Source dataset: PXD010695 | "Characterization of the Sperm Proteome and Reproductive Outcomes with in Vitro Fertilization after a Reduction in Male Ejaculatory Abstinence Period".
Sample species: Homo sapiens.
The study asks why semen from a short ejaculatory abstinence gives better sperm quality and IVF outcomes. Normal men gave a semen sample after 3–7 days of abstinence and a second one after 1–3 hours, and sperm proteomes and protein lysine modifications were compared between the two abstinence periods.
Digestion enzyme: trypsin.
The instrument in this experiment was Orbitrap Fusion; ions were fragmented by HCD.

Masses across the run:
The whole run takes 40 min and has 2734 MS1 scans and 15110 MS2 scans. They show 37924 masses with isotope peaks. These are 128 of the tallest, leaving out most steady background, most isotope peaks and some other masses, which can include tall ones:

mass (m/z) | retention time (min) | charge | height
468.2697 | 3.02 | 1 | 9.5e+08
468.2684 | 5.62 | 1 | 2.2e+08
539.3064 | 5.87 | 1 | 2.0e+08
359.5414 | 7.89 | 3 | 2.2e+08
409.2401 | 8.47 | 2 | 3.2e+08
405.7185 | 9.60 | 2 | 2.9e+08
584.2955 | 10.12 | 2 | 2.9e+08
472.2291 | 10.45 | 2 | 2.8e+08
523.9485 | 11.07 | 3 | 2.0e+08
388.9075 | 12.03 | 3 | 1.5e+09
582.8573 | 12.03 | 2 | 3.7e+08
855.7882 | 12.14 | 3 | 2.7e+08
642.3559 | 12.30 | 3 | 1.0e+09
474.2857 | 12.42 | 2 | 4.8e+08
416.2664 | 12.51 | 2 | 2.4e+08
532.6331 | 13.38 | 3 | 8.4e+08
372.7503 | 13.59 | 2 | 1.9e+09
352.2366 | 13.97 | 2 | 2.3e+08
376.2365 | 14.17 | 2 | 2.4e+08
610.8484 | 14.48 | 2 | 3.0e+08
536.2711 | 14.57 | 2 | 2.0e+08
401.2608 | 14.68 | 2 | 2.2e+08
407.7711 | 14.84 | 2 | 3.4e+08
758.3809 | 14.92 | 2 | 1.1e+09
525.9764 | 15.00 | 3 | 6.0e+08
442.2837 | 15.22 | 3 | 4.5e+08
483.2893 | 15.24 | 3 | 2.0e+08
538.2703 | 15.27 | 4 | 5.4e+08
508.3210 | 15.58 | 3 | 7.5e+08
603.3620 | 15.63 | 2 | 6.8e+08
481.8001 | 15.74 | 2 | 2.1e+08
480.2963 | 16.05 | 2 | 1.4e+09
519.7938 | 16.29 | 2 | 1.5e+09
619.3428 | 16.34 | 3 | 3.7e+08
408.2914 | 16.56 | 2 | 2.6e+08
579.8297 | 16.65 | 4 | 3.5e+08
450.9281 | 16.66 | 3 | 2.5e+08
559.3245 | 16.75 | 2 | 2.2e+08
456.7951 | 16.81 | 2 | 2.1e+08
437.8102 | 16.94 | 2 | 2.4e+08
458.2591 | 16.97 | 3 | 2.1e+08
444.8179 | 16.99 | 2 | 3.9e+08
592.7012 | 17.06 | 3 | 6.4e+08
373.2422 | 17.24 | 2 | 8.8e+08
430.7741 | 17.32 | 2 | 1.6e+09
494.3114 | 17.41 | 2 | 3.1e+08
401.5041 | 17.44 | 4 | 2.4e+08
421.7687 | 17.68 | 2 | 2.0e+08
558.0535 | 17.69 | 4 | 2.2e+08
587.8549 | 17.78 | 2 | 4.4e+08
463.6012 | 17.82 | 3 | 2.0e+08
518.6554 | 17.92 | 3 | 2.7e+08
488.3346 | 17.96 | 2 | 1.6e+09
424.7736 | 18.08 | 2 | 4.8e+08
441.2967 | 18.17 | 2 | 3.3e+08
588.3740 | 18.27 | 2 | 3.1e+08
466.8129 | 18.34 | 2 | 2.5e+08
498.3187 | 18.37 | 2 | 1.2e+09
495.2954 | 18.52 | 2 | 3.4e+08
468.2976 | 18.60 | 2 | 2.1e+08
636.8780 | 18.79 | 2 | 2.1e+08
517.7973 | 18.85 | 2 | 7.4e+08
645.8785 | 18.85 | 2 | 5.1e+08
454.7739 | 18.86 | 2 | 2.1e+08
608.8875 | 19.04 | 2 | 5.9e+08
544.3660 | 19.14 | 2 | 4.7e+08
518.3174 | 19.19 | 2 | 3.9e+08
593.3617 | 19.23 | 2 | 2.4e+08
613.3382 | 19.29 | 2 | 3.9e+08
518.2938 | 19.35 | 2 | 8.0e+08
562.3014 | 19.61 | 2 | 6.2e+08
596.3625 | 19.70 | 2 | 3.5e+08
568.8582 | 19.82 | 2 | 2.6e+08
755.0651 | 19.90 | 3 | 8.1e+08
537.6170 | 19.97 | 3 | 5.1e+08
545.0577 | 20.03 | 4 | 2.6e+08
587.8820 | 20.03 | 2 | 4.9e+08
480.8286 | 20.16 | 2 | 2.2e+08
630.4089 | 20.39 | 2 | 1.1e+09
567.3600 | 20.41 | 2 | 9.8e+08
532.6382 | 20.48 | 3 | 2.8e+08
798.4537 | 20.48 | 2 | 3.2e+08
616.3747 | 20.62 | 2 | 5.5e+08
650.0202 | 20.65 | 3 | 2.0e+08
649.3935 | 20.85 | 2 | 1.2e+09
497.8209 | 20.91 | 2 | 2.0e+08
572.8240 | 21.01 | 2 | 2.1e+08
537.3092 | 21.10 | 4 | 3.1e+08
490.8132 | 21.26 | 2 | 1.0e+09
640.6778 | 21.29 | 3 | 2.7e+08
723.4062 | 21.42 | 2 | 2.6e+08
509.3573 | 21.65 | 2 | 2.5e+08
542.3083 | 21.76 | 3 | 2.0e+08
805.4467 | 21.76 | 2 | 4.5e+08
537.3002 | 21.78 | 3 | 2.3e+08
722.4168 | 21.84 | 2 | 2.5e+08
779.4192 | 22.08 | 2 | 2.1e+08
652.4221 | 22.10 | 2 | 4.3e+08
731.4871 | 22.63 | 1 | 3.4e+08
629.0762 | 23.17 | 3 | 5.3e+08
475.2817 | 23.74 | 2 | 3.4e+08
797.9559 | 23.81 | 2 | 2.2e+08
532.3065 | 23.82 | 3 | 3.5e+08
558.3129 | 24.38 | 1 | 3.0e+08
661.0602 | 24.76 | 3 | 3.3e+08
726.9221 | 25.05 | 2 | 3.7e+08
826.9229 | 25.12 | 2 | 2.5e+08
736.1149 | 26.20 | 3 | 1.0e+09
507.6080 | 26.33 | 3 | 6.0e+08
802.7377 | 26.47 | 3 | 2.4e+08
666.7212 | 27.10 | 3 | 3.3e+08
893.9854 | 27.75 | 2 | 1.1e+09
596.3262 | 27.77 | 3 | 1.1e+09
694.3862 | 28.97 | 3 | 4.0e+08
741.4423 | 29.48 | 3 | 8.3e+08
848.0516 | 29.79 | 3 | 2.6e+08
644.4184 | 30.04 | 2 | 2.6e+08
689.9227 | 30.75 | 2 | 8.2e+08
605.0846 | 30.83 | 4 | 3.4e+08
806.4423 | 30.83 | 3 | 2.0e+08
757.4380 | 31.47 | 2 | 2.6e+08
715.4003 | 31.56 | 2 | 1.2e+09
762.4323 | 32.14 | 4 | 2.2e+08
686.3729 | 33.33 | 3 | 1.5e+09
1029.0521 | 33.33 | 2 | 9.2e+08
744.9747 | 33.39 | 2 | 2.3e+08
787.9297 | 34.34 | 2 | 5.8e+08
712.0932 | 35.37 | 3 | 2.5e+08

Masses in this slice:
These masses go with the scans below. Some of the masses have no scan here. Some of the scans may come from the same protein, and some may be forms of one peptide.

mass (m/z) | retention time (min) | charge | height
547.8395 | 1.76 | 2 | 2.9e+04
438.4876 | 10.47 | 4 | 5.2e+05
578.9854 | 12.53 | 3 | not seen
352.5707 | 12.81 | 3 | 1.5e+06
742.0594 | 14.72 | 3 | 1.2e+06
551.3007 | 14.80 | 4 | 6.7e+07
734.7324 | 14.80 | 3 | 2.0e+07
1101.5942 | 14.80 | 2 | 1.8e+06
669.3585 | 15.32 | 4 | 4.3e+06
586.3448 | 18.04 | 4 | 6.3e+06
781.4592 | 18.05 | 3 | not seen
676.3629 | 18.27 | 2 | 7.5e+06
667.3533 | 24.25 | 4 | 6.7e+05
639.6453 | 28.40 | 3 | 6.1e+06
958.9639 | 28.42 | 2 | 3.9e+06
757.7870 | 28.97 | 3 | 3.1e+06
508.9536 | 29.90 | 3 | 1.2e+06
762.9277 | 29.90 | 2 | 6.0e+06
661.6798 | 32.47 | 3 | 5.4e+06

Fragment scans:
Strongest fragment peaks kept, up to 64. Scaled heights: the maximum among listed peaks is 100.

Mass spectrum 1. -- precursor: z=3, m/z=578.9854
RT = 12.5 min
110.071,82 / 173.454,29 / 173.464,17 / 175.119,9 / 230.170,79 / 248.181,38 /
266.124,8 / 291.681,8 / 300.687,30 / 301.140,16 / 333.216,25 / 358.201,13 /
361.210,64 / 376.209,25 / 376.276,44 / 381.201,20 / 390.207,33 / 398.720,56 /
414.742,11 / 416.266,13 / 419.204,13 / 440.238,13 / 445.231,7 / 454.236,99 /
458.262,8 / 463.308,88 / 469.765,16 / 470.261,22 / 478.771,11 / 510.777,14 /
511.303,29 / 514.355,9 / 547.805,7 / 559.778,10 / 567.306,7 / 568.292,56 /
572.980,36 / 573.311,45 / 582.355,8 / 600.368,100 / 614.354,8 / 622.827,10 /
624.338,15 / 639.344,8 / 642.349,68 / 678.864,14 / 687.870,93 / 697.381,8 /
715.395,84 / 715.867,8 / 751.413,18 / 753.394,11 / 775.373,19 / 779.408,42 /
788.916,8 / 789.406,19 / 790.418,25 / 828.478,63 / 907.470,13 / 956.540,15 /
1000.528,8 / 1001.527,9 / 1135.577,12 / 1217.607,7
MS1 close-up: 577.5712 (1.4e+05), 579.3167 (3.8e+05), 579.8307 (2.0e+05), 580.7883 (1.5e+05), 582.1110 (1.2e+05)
Peak assignments: H immonium at 110.071; tag ion at 230.170; int(HQ) at 266.124; y3-18^2 at 291.681; y3^2 at 300.687; a1 at 333.216; y4^2 at 358.201; b1 at 361.210; y1 at 376.276; b5-18^2 at 381.201; b5^2 at 390.207; y5^2 at 414.742; int(PPSH) at 419.204; b6-18^2 at 445.231; b6^2 at 454.236; b2 at 458.262; y2 at 463.308; y6-18^2 at 469.765; y6-17^2 at 470.261; y6^2 at 478.771; b7^2 at 510.777; b8-17^2 at 559.778; b8^2 at 568.292; prec-18^3 at 572.980; prec-17^3 at 573.311; y3-18 at 582.355; y3 at 600.368; a4 at 614.354; b4-18 at 624.338; y9^2 at 639.344; b4 at 642.349; y10-18^2 at 678.864; y10^2 at 687.870; y4-18 at 697.381; y4 at 715.395; a5 at 751.413; b5 at 779.408; y5 at 828.478; b6 at 907.470; y6 at 956.540; b8 at 1135.577
Hits:
1. [+229.1629]-MPPSHQLDHSK[+229.1629] (99%)

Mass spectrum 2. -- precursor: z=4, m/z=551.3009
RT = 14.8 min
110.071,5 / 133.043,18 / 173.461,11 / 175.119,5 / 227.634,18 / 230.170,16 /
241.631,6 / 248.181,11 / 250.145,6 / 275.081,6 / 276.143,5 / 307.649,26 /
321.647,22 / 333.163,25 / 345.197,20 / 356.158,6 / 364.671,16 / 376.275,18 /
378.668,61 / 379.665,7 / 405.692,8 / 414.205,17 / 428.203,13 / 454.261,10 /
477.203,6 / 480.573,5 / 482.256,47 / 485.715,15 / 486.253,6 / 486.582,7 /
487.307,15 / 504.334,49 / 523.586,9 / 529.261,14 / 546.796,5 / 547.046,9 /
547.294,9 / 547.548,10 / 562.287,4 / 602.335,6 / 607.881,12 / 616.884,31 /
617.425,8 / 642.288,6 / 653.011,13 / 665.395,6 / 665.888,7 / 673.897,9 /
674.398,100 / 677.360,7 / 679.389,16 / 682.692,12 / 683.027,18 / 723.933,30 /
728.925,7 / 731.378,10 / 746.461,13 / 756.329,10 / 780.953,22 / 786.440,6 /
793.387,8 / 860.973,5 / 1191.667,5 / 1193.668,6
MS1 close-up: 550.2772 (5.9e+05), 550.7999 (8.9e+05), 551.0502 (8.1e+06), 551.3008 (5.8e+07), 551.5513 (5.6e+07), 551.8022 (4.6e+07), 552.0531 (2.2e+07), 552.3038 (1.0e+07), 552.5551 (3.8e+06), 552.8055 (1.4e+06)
Peak assignments: H immonium at 110.071; C(cam) immonium at 133.043; tag ion at 230.170; b2^2 at 241.631; int(C[+57.0215]N) at 275.081; b3^2 at 321.647; b1 at 345.197; y1 at 376.275; b4^2 at 378.668; b5^2 at 428.203; a2 at 454.261; b6-17^2 at 477.203; b2 at 482.256; b6^2 at 485.715; y2-17 at 487.307; y2 at 504.334; b9^3 at 529.261; prec-18^4 at 546.796; prec-17^4 at 547.046; prec-17^4+i at 547.294; prec-17^4+2i at 547.548; int(DEK[+229.1629]) at 602.335; y6-18^2 at 607.881; y6^2 at 616.884; b3 at 642.288; y7-18^2 at 665.395; y7-17^2 at 665.888; y7^2 at 674.398; y8^2 at 723.933; int(DEK[+229.1629]E) at 731.378; y4 at 746.461; b4 at 756.329; y9^2 at 780.953; b9^2 at 793.387; y10^2 at 860.973
Hits:
1. [+229.1629]-DHC[+57.0215]NVDEK[+229.1629]EIQK[+229.1629] (99%)

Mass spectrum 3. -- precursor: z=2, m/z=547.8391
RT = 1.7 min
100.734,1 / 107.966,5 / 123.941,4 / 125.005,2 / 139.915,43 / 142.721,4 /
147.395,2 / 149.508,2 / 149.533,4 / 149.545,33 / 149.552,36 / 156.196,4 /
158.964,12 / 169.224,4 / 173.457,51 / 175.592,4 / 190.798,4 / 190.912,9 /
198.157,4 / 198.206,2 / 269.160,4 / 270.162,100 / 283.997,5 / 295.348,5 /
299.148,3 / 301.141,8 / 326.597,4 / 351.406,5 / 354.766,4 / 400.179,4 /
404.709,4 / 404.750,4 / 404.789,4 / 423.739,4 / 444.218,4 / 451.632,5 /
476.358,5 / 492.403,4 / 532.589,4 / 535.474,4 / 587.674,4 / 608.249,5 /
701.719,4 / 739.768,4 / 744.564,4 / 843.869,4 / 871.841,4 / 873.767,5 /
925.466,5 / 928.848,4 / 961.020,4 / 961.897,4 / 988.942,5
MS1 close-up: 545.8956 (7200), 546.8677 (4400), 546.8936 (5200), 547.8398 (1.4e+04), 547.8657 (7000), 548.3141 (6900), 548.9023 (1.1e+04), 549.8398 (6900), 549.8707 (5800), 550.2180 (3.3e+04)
Peak assignments: nothing assigned
Hits: unidentified

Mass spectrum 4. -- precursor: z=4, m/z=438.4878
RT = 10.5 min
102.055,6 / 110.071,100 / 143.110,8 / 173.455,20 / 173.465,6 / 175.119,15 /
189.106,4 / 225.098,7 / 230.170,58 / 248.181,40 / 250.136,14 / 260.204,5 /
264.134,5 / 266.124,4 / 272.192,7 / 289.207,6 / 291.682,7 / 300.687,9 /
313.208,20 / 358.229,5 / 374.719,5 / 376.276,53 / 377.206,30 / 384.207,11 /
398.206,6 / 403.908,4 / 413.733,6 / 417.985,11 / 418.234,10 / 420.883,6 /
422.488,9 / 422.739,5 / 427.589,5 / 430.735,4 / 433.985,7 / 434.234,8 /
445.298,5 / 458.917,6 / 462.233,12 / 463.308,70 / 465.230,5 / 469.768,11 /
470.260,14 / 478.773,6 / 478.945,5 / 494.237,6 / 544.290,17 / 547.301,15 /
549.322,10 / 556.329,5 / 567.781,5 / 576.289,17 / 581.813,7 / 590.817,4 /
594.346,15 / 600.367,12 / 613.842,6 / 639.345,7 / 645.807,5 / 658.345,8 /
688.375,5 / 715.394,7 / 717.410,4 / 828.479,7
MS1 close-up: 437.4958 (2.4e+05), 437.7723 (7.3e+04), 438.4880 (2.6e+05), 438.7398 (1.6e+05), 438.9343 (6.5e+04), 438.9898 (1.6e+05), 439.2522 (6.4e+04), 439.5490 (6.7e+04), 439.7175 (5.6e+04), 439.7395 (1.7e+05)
Relative to scan 1, this peptide measures about 15.99 Da heavier. Recurring here: scan 1's y1, y2, y3, y3^2, y4, y5, y6^2 and y9^2. Shifted by that mass, divided by the ion's charge: that scan's b1 to 377.206, b4 to 658.345, b5^2 to 398.206, b6^2 to 462.233, b8^2 to 576.289.
Peak assignments: H immonium at 110.071; int(SH) at 225.098; tag ion at 230.170; int(HQ) at 266.124; y3-18^2 at 291.682; y3^2 at 300.687; y1 at 376.276; b1 at 377.206; b5^2 at 398.206; prec-64^4 at 422.488; prec-64^4+i at 422.739; prec-18^4 at 433.985; prec-17^4 at 434.234; y2-18 at 445.298; y10^3 at 458.917; b6^2 at 462.233; y2 at 463.308; y6-18^2 at 469.768; y6-17^2 at 470.260; y6^2 at 478.773; int(HQLD) at 494.237; y7^2 at 547.301; b8-17^2 at 567.781; b8^2 at 576.289; y8-18^2 at 581.813; y8^2 at 590.817; b4-64 at 594.346; y3 at 600.367; y9^2 at 639.345; b4 at 658.345; y4 at 715.394; y5 at 828.479
Hits:
1. [+229.1629]-M[+15.9949]PPSHQLDHSK[+229.1629] (99%)

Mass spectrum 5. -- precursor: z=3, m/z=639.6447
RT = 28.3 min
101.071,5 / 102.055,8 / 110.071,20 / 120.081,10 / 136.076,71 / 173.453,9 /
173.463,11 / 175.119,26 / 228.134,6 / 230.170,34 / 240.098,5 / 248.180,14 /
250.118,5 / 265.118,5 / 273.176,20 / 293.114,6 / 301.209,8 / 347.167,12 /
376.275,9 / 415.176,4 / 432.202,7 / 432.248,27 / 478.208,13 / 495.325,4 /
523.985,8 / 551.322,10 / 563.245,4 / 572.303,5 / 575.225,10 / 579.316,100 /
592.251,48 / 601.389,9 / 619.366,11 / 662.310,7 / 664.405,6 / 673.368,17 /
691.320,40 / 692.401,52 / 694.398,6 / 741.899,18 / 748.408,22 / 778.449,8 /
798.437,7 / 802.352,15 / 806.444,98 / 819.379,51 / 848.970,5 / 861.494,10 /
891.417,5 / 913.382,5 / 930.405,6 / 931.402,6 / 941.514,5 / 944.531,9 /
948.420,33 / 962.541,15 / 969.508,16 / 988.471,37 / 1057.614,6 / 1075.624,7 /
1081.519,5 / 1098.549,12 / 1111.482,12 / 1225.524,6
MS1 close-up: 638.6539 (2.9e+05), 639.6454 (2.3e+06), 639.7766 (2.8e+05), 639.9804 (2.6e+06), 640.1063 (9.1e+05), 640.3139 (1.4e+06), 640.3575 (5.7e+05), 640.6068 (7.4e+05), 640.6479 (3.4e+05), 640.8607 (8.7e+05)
Peak assignments: Q immonium at 101.071; E immonium at 102.055; F immonium at 120.081; Y immonium at 136.076; y1 at 175.119; int(IN) at 228.134; tag ion at 230.170; int(YE-28) at 265.118; int(YE) at 293.114; b1 at 301.209; y3 at 347.167; b2 at 432.248; y4 at 478.208; a3 at 551.322; y5-17 at 575.225; b3 at 579.316; y5 at 592.251; a4 at 664.405; y6 at 691.320; b4 at 692.401; a5 at 778.449; y7-17 at 802.352; b5 at 806.444; y7 at 819.379; y8-18 at 930.405; y8-17 at 931.402; a6 at 941.514; y8 at 948.420; b6 at 969.508; b7-17 at 1081.519; b7 at 1098.549; y9 at 1111.482; y10 at 1225.524
Hits:
1. [+229.1629]-AMFINYEQVNMGDR (99%)

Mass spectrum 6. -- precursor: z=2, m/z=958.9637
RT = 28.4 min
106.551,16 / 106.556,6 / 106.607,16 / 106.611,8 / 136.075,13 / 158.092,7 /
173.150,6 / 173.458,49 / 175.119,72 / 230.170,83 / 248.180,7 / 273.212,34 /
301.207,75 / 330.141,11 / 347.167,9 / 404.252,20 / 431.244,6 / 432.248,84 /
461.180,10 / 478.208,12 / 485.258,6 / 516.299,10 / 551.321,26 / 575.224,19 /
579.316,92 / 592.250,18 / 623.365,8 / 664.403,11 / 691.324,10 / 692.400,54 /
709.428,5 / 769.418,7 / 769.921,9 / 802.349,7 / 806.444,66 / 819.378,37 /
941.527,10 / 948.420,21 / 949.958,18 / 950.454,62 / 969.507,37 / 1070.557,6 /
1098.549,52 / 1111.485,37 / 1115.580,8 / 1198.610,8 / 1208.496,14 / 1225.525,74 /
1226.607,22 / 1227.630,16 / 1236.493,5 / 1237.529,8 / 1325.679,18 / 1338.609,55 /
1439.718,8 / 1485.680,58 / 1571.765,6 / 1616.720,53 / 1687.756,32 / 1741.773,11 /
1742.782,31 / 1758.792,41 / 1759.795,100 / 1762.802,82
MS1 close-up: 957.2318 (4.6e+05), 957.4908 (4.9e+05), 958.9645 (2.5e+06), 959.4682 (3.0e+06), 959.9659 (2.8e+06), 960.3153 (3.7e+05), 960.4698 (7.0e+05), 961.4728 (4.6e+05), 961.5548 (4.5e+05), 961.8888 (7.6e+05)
The same neutral mass as scan 5, at another charge and at about the same time. The peaks in common include that scan's y3, y4, y5, y6, y7, y8, y9 and y10.
Peak assignments: Y immonium at 136.075; y1-17 at 158.092; y1 at 175.119; tag ion at 230.170; a1 at 273.212; b1 at 301.207; y3-17 at 330.141; y3 at 347.167; a2 at 404.252; b2 at 432.248; y4-17 at 461.180; y4 at 478.208; a3 at 551.321; y5-17 at 575.224; b3 at 579.316; y5 at 592.250; a4 at 664.403; y6 at 691.324; b4 at 692.400; y7-17 at 802.349; b5 at 806.444; y7 at 819.378; y8 at 948.420; prec-18^2 at 949.958; prec-17^2 at 950.454; b6 at 969.507; a7 at 1070.557; b7 at 1098.549; y9 at 1111.485; a8 at 1198.610; y10-17 at 1208.496; y10 at 1225.525; b8 at 1226.607; b9 at 1325.679; y11 at 1338.609; b10 at 1439.718; y12 at 1485.680; y13 at 1616.720
Hits:
1. [+229.1629]-AMFINYEQVNMGDR (99%)

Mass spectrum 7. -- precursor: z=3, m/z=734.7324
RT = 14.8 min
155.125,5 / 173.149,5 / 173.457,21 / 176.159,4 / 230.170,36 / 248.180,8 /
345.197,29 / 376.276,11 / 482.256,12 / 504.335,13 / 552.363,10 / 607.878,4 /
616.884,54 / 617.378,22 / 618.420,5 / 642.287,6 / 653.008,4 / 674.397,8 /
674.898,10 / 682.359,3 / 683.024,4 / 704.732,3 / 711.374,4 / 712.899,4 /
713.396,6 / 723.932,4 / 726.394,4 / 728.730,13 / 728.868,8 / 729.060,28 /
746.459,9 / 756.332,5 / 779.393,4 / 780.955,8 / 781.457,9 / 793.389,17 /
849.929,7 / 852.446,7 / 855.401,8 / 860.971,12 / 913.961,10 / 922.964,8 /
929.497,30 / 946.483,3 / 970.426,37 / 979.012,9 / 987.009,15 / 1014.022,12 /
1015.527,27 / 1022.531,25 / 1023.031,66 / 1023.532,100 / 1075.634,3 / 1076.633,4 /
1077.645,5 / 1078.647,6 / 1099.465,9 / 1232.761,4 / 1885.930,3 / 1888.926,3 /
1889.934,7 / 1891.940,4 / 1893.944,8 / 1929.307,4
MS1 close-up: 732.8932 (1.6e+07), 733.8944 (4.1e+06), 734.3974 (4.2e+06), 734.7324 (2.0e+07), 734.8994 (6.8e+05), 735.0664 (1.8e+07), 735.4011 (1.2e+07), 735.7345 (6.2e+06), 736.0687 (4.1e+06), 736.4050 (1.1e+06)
The same neutral mass as scan 2, at another charge and at about the same time. The peaks in common include scan 2's y1, y2, y4, y6^2, y7^2, y8^2, y9^2 and y10^2.
Peak assignments: tag ion at 230.170; b1 at 345.197; y1 at 376.276; b2 at 482.256; y2 at 504.335; y5^2 at 552.363; y6-18^2 at 607.878; y6^2 at 616.884; b3 at 642.287; y7^2 at 674.397; y7^2+i at 674.898; y8^2 at 723.932; prec-18^3 at 728.730; b8^2 at 728.868; prec-17^3 at 729.060; y4 at 746.459; b4 at 756.332; y9^2 at 780.955; y9^2+i at 781.457; b9^2 at 793.389; b10^2 at 849.929; b5 at 855.401; y10^2 at 860.971; b11^2 at 913.961; y11^2 at 929.497; b6 at 970.426; b7 at 1099.465; y6 at 1232.761
Hits:
1. [+229.1629]-DHC[+57.0215]NVDEK[+229.1629]EIQK[+229.1629] (99%)

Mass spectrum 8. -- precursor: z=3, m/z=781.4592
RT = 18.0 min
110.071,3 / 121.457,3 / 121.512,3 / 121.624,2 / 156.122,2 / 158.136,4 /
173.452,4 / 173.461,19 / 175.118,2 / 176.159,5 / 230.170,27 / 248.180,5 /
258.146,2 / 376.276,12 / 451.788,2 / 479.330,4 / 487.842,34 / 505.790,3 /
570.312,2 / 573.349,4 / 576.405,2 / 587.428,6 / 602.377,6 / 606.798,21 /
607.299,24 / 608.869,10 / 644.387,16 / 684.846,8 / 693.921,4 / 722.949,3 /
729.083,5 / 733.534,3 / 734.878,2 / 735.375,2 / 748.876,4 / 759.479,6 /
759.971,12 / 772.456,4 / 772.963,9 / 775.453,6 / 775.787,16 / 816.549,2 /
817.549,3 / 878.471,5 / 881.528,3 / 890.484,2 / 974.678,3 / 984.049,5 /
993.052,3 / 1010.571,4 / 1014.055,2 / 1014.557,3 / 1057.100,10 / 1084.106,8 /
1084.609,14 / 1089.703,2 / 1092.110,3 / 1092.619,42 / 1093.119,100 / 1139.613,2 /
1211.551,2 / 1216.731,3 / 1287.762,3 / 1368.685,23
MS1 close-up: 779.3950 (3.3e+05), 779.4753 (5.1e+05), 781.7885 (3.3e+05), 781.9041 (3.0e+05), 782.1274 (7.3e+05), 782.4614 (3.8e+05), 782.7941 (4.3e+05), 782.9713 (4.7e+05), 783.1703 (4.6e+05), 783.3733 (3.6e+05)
Peak assignments: tag ion at 230.170; y1 at 376.276; y4-17^2 at 479.330; y4^2 at 487.842; b4^2 at 505.790; b5^2 at 570.312; b1 at 587.428; y6^2 at 602.377; b7^2 at 684.846; y2 at 733.534; b8^2 at 748.876; prec-18^3 at 775.453; prec-17^3 at 775.787; y10^2 at 878.471; b3 at 881.528; y4 at 974.678; b10^2 at 984.049; b4 at 1010.571; y5 at 1089.703; b5 at 1139.613; b7 at 1368.685
Hits:
1. [+229.1629]-K[+229.1629]YMEENDQLK[+229.1629]K[+229.1629] (99%)

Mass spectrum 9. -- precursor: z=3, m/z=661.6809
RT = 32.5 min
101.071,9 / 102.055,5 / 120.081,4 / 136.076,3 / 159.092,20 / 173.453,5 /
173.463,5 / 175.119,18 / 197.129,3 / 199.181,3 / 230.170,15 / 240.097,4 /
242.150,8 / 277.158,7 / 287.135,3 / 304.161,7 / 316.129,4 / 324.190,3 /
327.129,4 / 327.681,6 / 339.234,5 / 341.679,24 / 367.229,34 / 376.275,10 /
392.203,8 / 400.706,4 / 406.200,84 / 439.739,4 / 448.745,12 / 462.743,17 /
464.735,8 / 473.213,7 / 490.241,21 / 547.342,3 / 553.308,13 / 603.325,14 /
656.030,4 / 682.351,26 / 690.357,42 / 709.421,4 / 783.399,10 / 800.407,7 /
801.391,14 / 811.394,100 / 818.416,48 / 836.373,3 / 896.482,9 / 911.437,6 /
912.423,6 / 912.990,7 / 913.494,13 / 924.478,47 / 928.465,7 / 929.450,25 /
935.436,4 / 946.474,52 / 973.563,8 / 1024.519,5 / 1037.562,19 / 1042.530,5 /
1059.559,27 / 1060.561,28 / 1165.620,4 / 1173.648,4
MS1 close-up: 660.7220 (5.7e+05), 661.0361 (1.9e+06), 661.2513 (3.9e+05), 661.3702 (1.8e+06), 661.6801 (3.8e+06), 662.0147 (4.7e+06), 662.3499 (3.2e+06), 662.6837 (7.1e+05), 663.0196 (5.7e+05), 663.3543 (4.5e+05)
Peak assignments: Q immonium at 101.071; E immonium at 102.055; W immonium at 159.092; y1 at 175.119; tag ion at 230.170; int(LQ) at 242.150; b2^2 at 277.158; y2-17 at 287.135; y2 at 304.161; int(WE) at 316.129; a1 at 339.234; b3^2 at 341.679; b1 at 367.229; y6-18^2 at 400.706; b4^2 at 406.200; b5^2 at 462.743; y7-18^2 at 464.735; y3-17 at 473.213; y3 at 490.241; b2 at 553.308; y4 at 603.325; b3 at 682.351; y5 at 690.357; a4 at 783.399; y6-18 at 800.407; y6-17 at 801.391; b4 at 811.394; y6 at 818.416; a5 at 896.482; b5 at 924.478; y7-18 at 928.465; y7-17 at 929.450; y7 at 946.474; b6 at 1037.562; y8-17 at 1042.530; y8 at 1059.559; y8+i at 1060.561; b7 at 1165.620
Hits:
1. [+229.1629]-HWEEILQQSLWER (99%)

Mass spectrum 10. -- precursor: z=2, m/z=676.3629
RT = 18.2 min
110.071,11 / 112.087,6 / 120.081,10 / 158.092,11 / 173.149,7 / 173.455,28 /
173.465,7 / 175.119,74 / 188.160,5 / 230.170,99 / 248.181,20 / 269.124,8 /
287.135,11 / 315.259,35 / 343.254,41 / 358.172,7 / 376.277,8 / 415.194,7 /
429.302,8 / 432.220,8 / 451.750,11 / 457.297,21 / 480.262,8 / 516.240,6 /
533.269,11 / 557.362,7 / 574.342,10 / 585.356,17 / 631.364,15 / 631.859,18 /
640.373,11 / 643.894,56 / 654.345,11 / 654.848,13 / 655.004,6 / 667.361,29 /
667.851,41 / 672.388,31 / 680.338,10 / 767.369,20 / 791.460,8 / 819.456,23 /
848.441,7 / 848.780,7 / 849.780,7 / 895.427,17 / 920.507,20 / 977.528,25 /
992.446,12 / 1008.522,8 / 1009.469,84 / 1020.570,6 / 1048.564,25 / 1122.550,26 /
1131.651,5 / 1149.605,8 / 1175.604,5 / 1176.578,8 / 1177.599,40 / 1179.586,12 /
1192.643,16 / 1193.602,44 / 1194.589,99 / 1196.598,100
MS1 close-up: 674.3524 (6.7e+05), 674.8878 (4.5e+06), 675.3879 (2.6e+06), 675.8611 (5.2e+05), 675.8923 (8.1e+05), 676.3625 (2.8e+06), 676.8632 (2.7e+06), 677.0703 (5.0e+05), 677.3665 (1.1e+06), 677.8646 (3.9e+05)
Peak assignments: R-17 immonium at 112.087; F immonium at 120.081; y1-17 at 158.092; y1 at 175.119; tag ion at 230.170; y2-17 at 287.135; a1 at 315.259; b1 at 343.254; y3-17 at 358.172; y4-17 at 415.194; a2 at 429.302; y4 at 432.220; b2 at 457.297; y5-17 at 516.240; y5 at 533.269; a3 at 557.362; b3 at 585.356; prec-18^2 at 667.361; prec-17^2 at 667.851; b4 at 672.388; y6 at 680.338; y7 at 767.369; a5 at 791.460; b5 at 819.456; y8 at 895.427; b6 at 920.507; b7 at 977.528; y9-17 at 992.446; y9 at 1009.469; a8 at 1020.570; b8 at 1048.564; a9 at 1149.605; b9 at 1177.599
Hits:
1. [+229.1629]-INQSFTGAER (99%)

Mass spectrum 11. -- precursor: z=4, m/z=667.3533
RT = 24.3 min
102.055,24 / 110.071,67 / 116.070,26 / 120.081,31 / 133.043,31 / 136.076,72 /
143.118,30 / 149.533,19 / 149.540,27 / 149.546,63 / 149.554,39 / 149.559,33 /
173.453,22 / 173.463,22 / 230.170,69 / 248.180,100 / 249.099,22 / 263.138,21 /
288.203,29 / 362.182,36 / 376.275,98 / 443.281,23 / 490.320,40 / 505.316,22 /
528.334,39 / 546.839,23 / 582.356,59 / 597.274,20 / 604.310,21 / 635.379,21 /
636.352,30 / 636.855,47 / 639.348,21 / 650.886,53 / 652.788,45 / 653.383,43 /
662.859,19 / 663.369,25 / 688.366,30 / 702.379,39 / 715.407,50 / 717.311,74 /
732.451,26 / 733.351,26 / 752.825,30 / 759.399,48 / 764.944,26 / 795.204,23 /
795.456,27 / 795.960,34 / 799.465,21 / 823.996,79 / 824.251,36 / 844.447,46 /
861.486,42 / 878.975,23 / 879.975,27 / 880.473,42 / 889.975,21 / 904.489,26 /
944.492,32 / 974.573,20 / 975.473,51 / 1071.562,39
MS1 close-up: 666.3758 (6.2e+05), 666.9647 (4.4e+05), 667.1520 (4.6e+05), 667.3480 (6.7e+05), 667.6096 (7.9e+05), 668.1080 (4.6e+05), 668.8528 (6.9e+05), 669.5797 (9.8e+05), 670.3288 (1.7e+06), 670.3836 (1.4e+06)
Peak assignments: E immonium at 102.055; H immonium at 110.071; Y immonium at 136.076; tag ion at 230.170; y1 at 376.275; b2 at 443.281; y5^2 at 546.839; y6^2 at 582.356; y7^2 at 650.886; prec-18^4 at 662.859; b4 at 688.366; y8^2 at 715.407; b5 at 759.399; y9^2 at 764.944; b7 at 975.473
Hits:
1. [+229.1629]-NVMNATDYVEHAK[+229.1629]EETK[+229.1629] (90%)

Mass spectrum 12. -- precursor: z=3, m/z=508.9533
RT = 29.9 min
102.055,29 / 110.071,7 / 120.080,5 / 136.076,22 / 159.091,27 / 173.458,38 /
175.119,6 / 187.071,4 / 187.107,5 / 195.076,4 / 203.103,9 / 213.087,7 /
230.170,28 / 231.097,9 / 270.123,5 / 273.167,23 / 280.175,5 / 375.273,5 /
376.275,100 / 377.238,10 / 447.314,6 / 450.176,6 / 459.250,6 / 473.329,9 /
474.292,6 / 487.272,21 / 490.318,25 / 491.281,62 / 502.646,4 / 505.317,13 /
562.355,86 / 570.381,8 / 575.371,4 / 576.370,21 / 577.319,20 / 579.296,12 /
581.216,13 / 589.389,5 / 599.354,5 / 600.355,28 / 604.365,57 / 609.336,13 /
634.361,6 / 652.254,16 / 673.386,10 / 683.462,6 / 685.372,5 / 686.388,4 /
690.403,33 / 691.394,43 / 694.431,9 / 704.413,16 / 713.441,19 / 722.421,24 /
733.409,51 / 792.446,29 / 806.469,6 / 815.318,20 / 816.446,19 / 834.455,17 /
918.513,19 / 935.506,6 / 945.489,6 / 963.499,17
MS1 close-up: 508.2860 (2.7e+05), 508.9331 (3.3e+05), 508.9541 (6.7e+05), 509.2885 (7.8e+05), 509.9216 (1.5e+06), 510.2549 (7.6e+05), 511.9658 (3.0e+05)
Peak assignments: E immonium at 102.055; F immonium at 120.080; W immonium at 159.091; int(ET-28) at 203.103; int(ET-18) at 213.087; tag ion at 230.170; int(ET) at 231.097; y2-17^2 at 273.167; y1 at 376.275; b1 at 377.238; b2 at 491.281; y2 at 562.355; a3 at 576.370; b3 at 604.365; y3-18 at 673.386; y3 at 691.394; b4 at 733.409; y4 at 792.446; b5-18 at 816.446; b5 at 834.455; a6 at 935.506; b6-18 at 945.489; b6 at 963.499
Hits:
1. [+229.1629]-FNLETEWK[+229.1629] (99%)

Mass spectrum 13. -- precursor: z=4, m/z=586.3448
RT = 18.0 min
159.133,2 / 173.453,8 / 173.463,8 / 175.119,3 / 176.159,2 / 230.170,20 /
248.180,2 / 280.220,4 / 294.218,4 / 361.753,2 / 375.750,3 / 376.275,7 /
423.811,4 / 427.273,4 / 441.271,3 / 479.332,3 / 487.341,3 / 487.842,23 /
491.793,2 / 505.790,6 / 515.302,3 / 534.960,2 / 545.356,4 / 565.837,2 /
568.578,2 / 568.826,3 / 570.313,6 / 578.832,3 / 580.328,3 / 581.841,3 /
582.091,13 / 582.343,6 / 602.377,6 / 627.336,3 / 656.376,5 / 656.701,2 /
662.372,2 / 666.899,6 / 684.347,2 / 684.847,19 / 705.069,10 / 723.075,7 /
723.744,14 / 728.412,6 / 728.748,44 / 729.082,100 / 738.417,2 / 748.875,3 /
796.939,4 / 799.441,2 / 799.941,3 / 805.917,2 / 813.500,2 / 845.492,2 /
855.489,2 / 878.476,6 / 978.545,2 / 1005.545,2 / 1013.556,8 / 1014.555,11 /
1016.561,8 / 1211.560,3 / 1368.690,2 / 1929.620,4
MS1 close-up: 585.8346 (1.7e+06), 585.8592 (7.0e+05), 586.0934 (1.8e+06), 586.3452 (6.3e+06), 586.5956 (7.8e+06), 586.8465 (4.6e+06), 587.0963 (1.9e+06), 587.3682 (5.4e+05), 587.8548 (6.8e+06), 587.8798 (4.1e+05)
The same neutral mass as scan 8, in a different charge state and at about the same time. The peaks in common include that scan's b5^2, b7, b7^2, b8^2, y1, y4^2, y6^2 and y10^2.
Peak assignments: tag ion at 230.170; b1^2 at 294.218; b2^2 at 375.750; y1 at 376.275; y3^2 at 423.811; b3^2 at 441.271; y4-17^2 at 479.332; y4^2 at 487.842; b4^2 at 505.790; y5^2 at 545.356; b5^2 at 570.313; prec-18^4 at 581.841; prec-17^4 at 582.091; prec-17^4+i at 582.343; y6^2 at 602.377; b6^2 at 627.336; y7^2 at 666.899; b7^2 at 684.847; b8^2 at 748.875; y9^2 at 796.939; y10^2 at 878.476; b7 at 1368.690
Hits:
1. [+229.1629]-K[+229.1629]YMEENDQLK[+229.1629]K[+229.1629] (99%)

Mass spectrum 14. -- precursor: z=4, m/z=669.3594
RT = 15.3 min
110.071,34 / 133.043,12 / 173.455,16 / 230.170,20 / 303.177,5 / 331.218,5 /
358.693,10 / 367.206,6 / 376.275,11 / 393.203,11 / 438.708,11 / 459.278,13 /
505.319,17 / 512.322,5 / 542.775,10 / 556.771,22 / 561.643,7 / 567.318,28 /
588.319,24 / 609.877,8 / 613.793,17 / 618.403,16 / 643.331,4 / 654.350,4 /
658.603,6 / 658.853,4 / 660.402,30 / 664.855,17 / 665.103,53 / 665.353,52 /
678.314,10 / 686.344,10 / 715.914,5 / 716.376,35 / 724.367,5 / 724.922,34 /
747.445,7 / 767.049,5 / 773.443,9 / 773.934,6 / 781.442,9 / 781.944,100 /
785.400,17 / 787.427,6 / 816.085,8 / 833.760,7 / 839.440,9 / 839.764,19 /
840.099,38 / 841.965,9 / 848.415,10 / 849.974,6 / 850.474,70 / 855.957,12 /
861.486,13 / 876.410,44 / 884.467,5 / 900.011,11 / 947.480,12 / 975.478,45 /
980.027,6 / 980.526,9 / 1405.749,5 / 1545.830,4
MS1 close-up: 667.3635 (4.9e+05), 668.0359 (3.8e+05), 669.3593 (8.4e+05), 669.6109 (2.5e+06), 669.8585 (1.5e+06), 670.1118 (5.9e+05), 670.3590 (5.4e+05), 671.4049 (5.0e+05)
Peak assignments: H immonium at 110.071; C(cam) immonium at 133.043; tag ion at 230.170; b1 at 331.218; y1 at 376.275; b2 at 459.278; y2 at 505.319; b7^2 at 556.771; y10^3 at 567.318; b3 at 588.319; y6^2 at 609.877; b8^2 at 613.793; y3 at 618.403; b12^3 at 643.331; y7^2 at 660.402; prec-18^4 at 664.855; prec-17^4 at 665.103; prec-17^4+i at 665.353; b9^2 at 678.314; b13^3 at 686.344; y8-18^2 at 715.914; b4 at 716.376; y8^2 at 724.922; y4 at 747.445; b15^3 at 767.049; y9^2 at 781.944; y10-17^2 at 841.965; a5 at 848.415; y10^2 at 850.474; y5 at 861.486; b5 at 876.410; y11^2 at 900.011; a6 at 947.480; b6 at 975.478; y12^2 at 980.027; y12^2+i at 980.526
Hits:
1. [+229.1629]-TQEQC[+57.0215]VHNETK[+229.1629]NELEK[+229.1629] (99%)

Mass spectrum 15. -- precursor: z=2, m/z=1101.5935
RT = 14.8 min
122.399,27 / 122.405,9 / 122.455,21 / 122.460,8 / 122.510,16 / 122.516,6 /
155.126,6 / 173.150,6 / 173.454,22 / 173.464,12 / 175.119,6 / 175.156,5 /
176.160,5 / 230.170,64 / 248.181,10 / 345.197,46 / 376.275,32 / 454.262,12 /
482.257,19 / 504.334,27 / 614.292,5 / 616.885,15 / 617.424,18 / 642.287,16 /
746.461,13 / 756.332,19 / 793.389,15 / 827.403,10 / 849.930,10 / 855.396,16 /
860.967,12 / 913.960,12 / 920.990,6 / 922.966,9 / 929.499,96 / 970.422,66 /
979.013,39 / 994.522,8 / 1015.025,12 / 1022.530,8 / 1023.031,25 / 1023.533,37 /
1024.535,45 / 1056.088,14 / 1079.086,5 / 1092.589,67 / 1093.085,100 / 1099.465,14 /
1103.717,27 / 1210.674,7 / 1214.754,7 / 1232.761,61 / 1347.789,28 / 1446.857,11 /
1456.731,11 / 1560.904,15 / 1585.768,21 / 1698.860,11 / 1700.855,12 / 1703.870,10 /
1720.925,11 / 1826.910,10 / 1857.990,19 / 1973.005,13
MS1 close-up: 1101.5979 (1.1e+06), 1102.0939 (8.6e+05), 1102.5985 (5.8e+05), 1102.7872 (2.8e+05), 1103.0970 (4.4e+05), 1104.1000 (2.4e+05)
Same neutral mass as scan 2, at another charge and at about the same time. Shared peaks include scan 2's b3, b4, b9^2, y1, y2, y4, y6^2 and y10^2.
Peak assignments: tag ion at 230.170; b1 at 345.197; y1 at 376.275; a2 at 454.262; b2 at 482.257; y2 at 504.334; a3 at 614.292; y6^2 at 616.885; y3 at 617.424; b3 at 642.287; y4 at 746.461; b4 at 756.332; b9^2 at 793.389; a5 at 827.403; b10^2 at 849.930; b5 at 855.396; y10^2 at 860.967; b11^2 at 913.960; y11-17^2 at 920.990; y11^2 at 929.499; b6 at 970.422; prec-18^2 at 1092.589; prec-17^2 at 1093.085; b7 at 1099.465; y5 at 1103.717; y6-18 at 1214.754; y6 at 1232.761; y7 at 1347.789; y8 at 1446.857; b8 at 1456.731; y9 at 1560.904; b9 at 1585.768; b10 at 1698.860; y10 at 1720.925; b11 at 1826.910; y11 at 1857.990
Hits:
1. [+229.1629]-DHC[+57.0215]NVDEK[+229.1629]EIQK[+229.1629] (99%)

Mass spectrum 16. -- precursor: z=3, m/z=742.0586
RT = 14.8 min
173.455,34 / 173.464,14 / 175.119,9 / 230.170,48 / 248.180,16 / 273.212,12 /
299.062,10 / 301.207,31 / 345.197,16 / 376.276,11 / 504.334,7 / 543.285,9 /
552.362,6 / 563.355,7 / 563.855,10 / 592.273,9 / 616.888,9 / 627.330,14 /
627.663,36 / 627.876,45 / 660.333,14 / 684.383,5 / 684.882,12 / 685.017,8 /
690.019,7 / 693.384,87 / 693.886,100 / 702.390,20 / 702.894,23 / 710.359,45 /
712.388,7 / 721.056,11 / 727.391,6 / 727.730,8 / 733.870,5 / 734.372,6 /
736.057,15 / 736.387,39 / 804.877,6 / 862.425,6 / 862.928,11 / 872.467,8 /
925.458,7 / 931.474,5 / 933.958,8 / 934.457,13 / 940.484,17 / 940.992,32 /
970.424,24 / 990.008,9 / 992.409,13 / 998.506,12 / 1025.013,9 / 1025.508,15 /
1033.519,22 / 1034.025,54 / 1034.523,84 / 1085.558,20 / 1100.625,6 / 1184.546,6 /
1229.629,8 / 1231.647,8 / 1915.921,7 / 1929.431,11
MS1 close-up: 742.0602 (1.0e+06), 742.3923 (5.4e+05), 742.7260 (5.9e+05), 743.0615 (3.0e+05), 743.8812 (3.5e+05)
Peak assignments: tag ion at 230.170; b1 at 345.197; y1 at 376.276; y2 at 504.334; y5^2 at 552.362; y11^3 at 627.330; y6^2 at 627.876; prec-18^3 at 736.057; prec-17^3 at 736.387; y11-18^2 at 931.474; y11^2 at 940.484; y11^2+i at 940.992; b6 at 970.424
Hits:
1. [+229.1629]-DHC[+57.0215]NVDEK[+229.1629]EIQK[+229.1629] + a sodium ion in place of a proton (+21.982 Da) (site open) (40%)

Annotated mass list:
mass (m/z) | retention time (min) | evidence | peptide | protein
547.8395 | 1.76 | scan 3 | unknown | -
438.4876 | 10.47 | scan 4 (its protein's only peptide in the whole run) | [+229.1629]-M[+15.9949]PPSHQLDHSK[+229.1629] | ARHGAP1 (rests on one peptide)
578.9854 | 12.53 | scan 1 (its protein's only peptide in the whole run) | [+229.1629]-MPPSHQLDHSK[+229.1629] | ARHGAP1 (rests on one peptide)
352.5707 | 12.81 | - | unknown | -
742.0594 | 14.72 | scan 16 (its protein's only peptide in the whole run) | [+229.1629]-DHC[+57.0215]NVDEK[+229.1629]EIQK[+229.1629] plus a sodium ion in place of a proton (+21.982 Da), site not determined (only a guess) | DEFB129, if the peptide is right (rests on one peptide)
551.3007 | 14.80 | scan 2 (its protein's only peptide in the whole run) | [+229.1629]-DHC[+57.0215]NVDEK[+229.1629]EIQK[+229.1629] | DEFB129 (rests on one peptide)
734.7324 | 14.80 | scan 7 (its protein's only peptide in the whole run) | [+229.1629]-DHC[+57.0215]NVDEK[+229.1629]EIQK[+229.1629] | DEFB129 (rests on one peptide)
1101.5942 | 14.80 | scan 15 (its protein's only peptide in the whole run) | [+229.1629]-DHC[+57.0215]NVDEK[+229.1629]EIQK[+229.1629] | DEFB129 (rests on one peptide)
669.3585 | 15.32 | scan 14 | [+229.1629]-TQEQC[+57.0215]VHNETK[+229.1629]NELEK[+229.1629] | OPA1
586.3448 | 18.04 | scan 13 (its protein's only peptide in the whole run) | [+229.1629]-K[+229.1629]YMEENDQLK[+229.1629]K[+229.1629] | BCAP31 (rests on one peptide)
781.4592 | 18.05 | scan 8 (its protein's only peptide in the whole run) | [+229.1629]-K[+229.1629]YMEENDQLK[+229.1629]K[+229.1629] | BCAP31 (rests on one peptide)
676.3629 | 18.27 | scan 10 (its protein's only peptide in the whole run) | [+229.1629]-INQSFTGAER | IQUB (rests on one peptide)
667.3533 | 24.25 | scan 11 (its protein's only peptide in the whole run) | [+229.1629]-NVMNATDYVEHAK[+229.1629]EETK[+229.1629] | STX2 (rests on one peptide)
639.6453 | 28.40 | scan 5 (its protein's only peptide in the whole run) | [+229.1629]-AMFINYEQVNMGDR | LCMT1 (rests on one peptide)
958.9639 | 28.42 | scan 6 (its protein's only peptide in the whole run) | [+229.1629]-AMFINYEQVNMGDR | LCMT1 (rests on one peptide)
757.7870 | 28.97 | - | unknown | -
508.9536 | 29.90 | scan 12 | [+229.1629]-FNLETEWK[+229.1629] | OPA1
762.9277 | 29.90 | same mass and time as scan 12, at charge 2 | [+229.1629]-FNLETEWK[+229.1629] | OPA1
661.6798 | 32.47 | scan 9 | [+229.1629]-HWEEILQQSLWER | OPA1

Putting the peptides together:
- Scans 9, 12 and 14: 3 peptides of Dynamin-like GTPase OPA1, mitochondrial (OPA1, O60313). These scans cover residues 572-579, 615-627 and 782-797 of its 960 residues.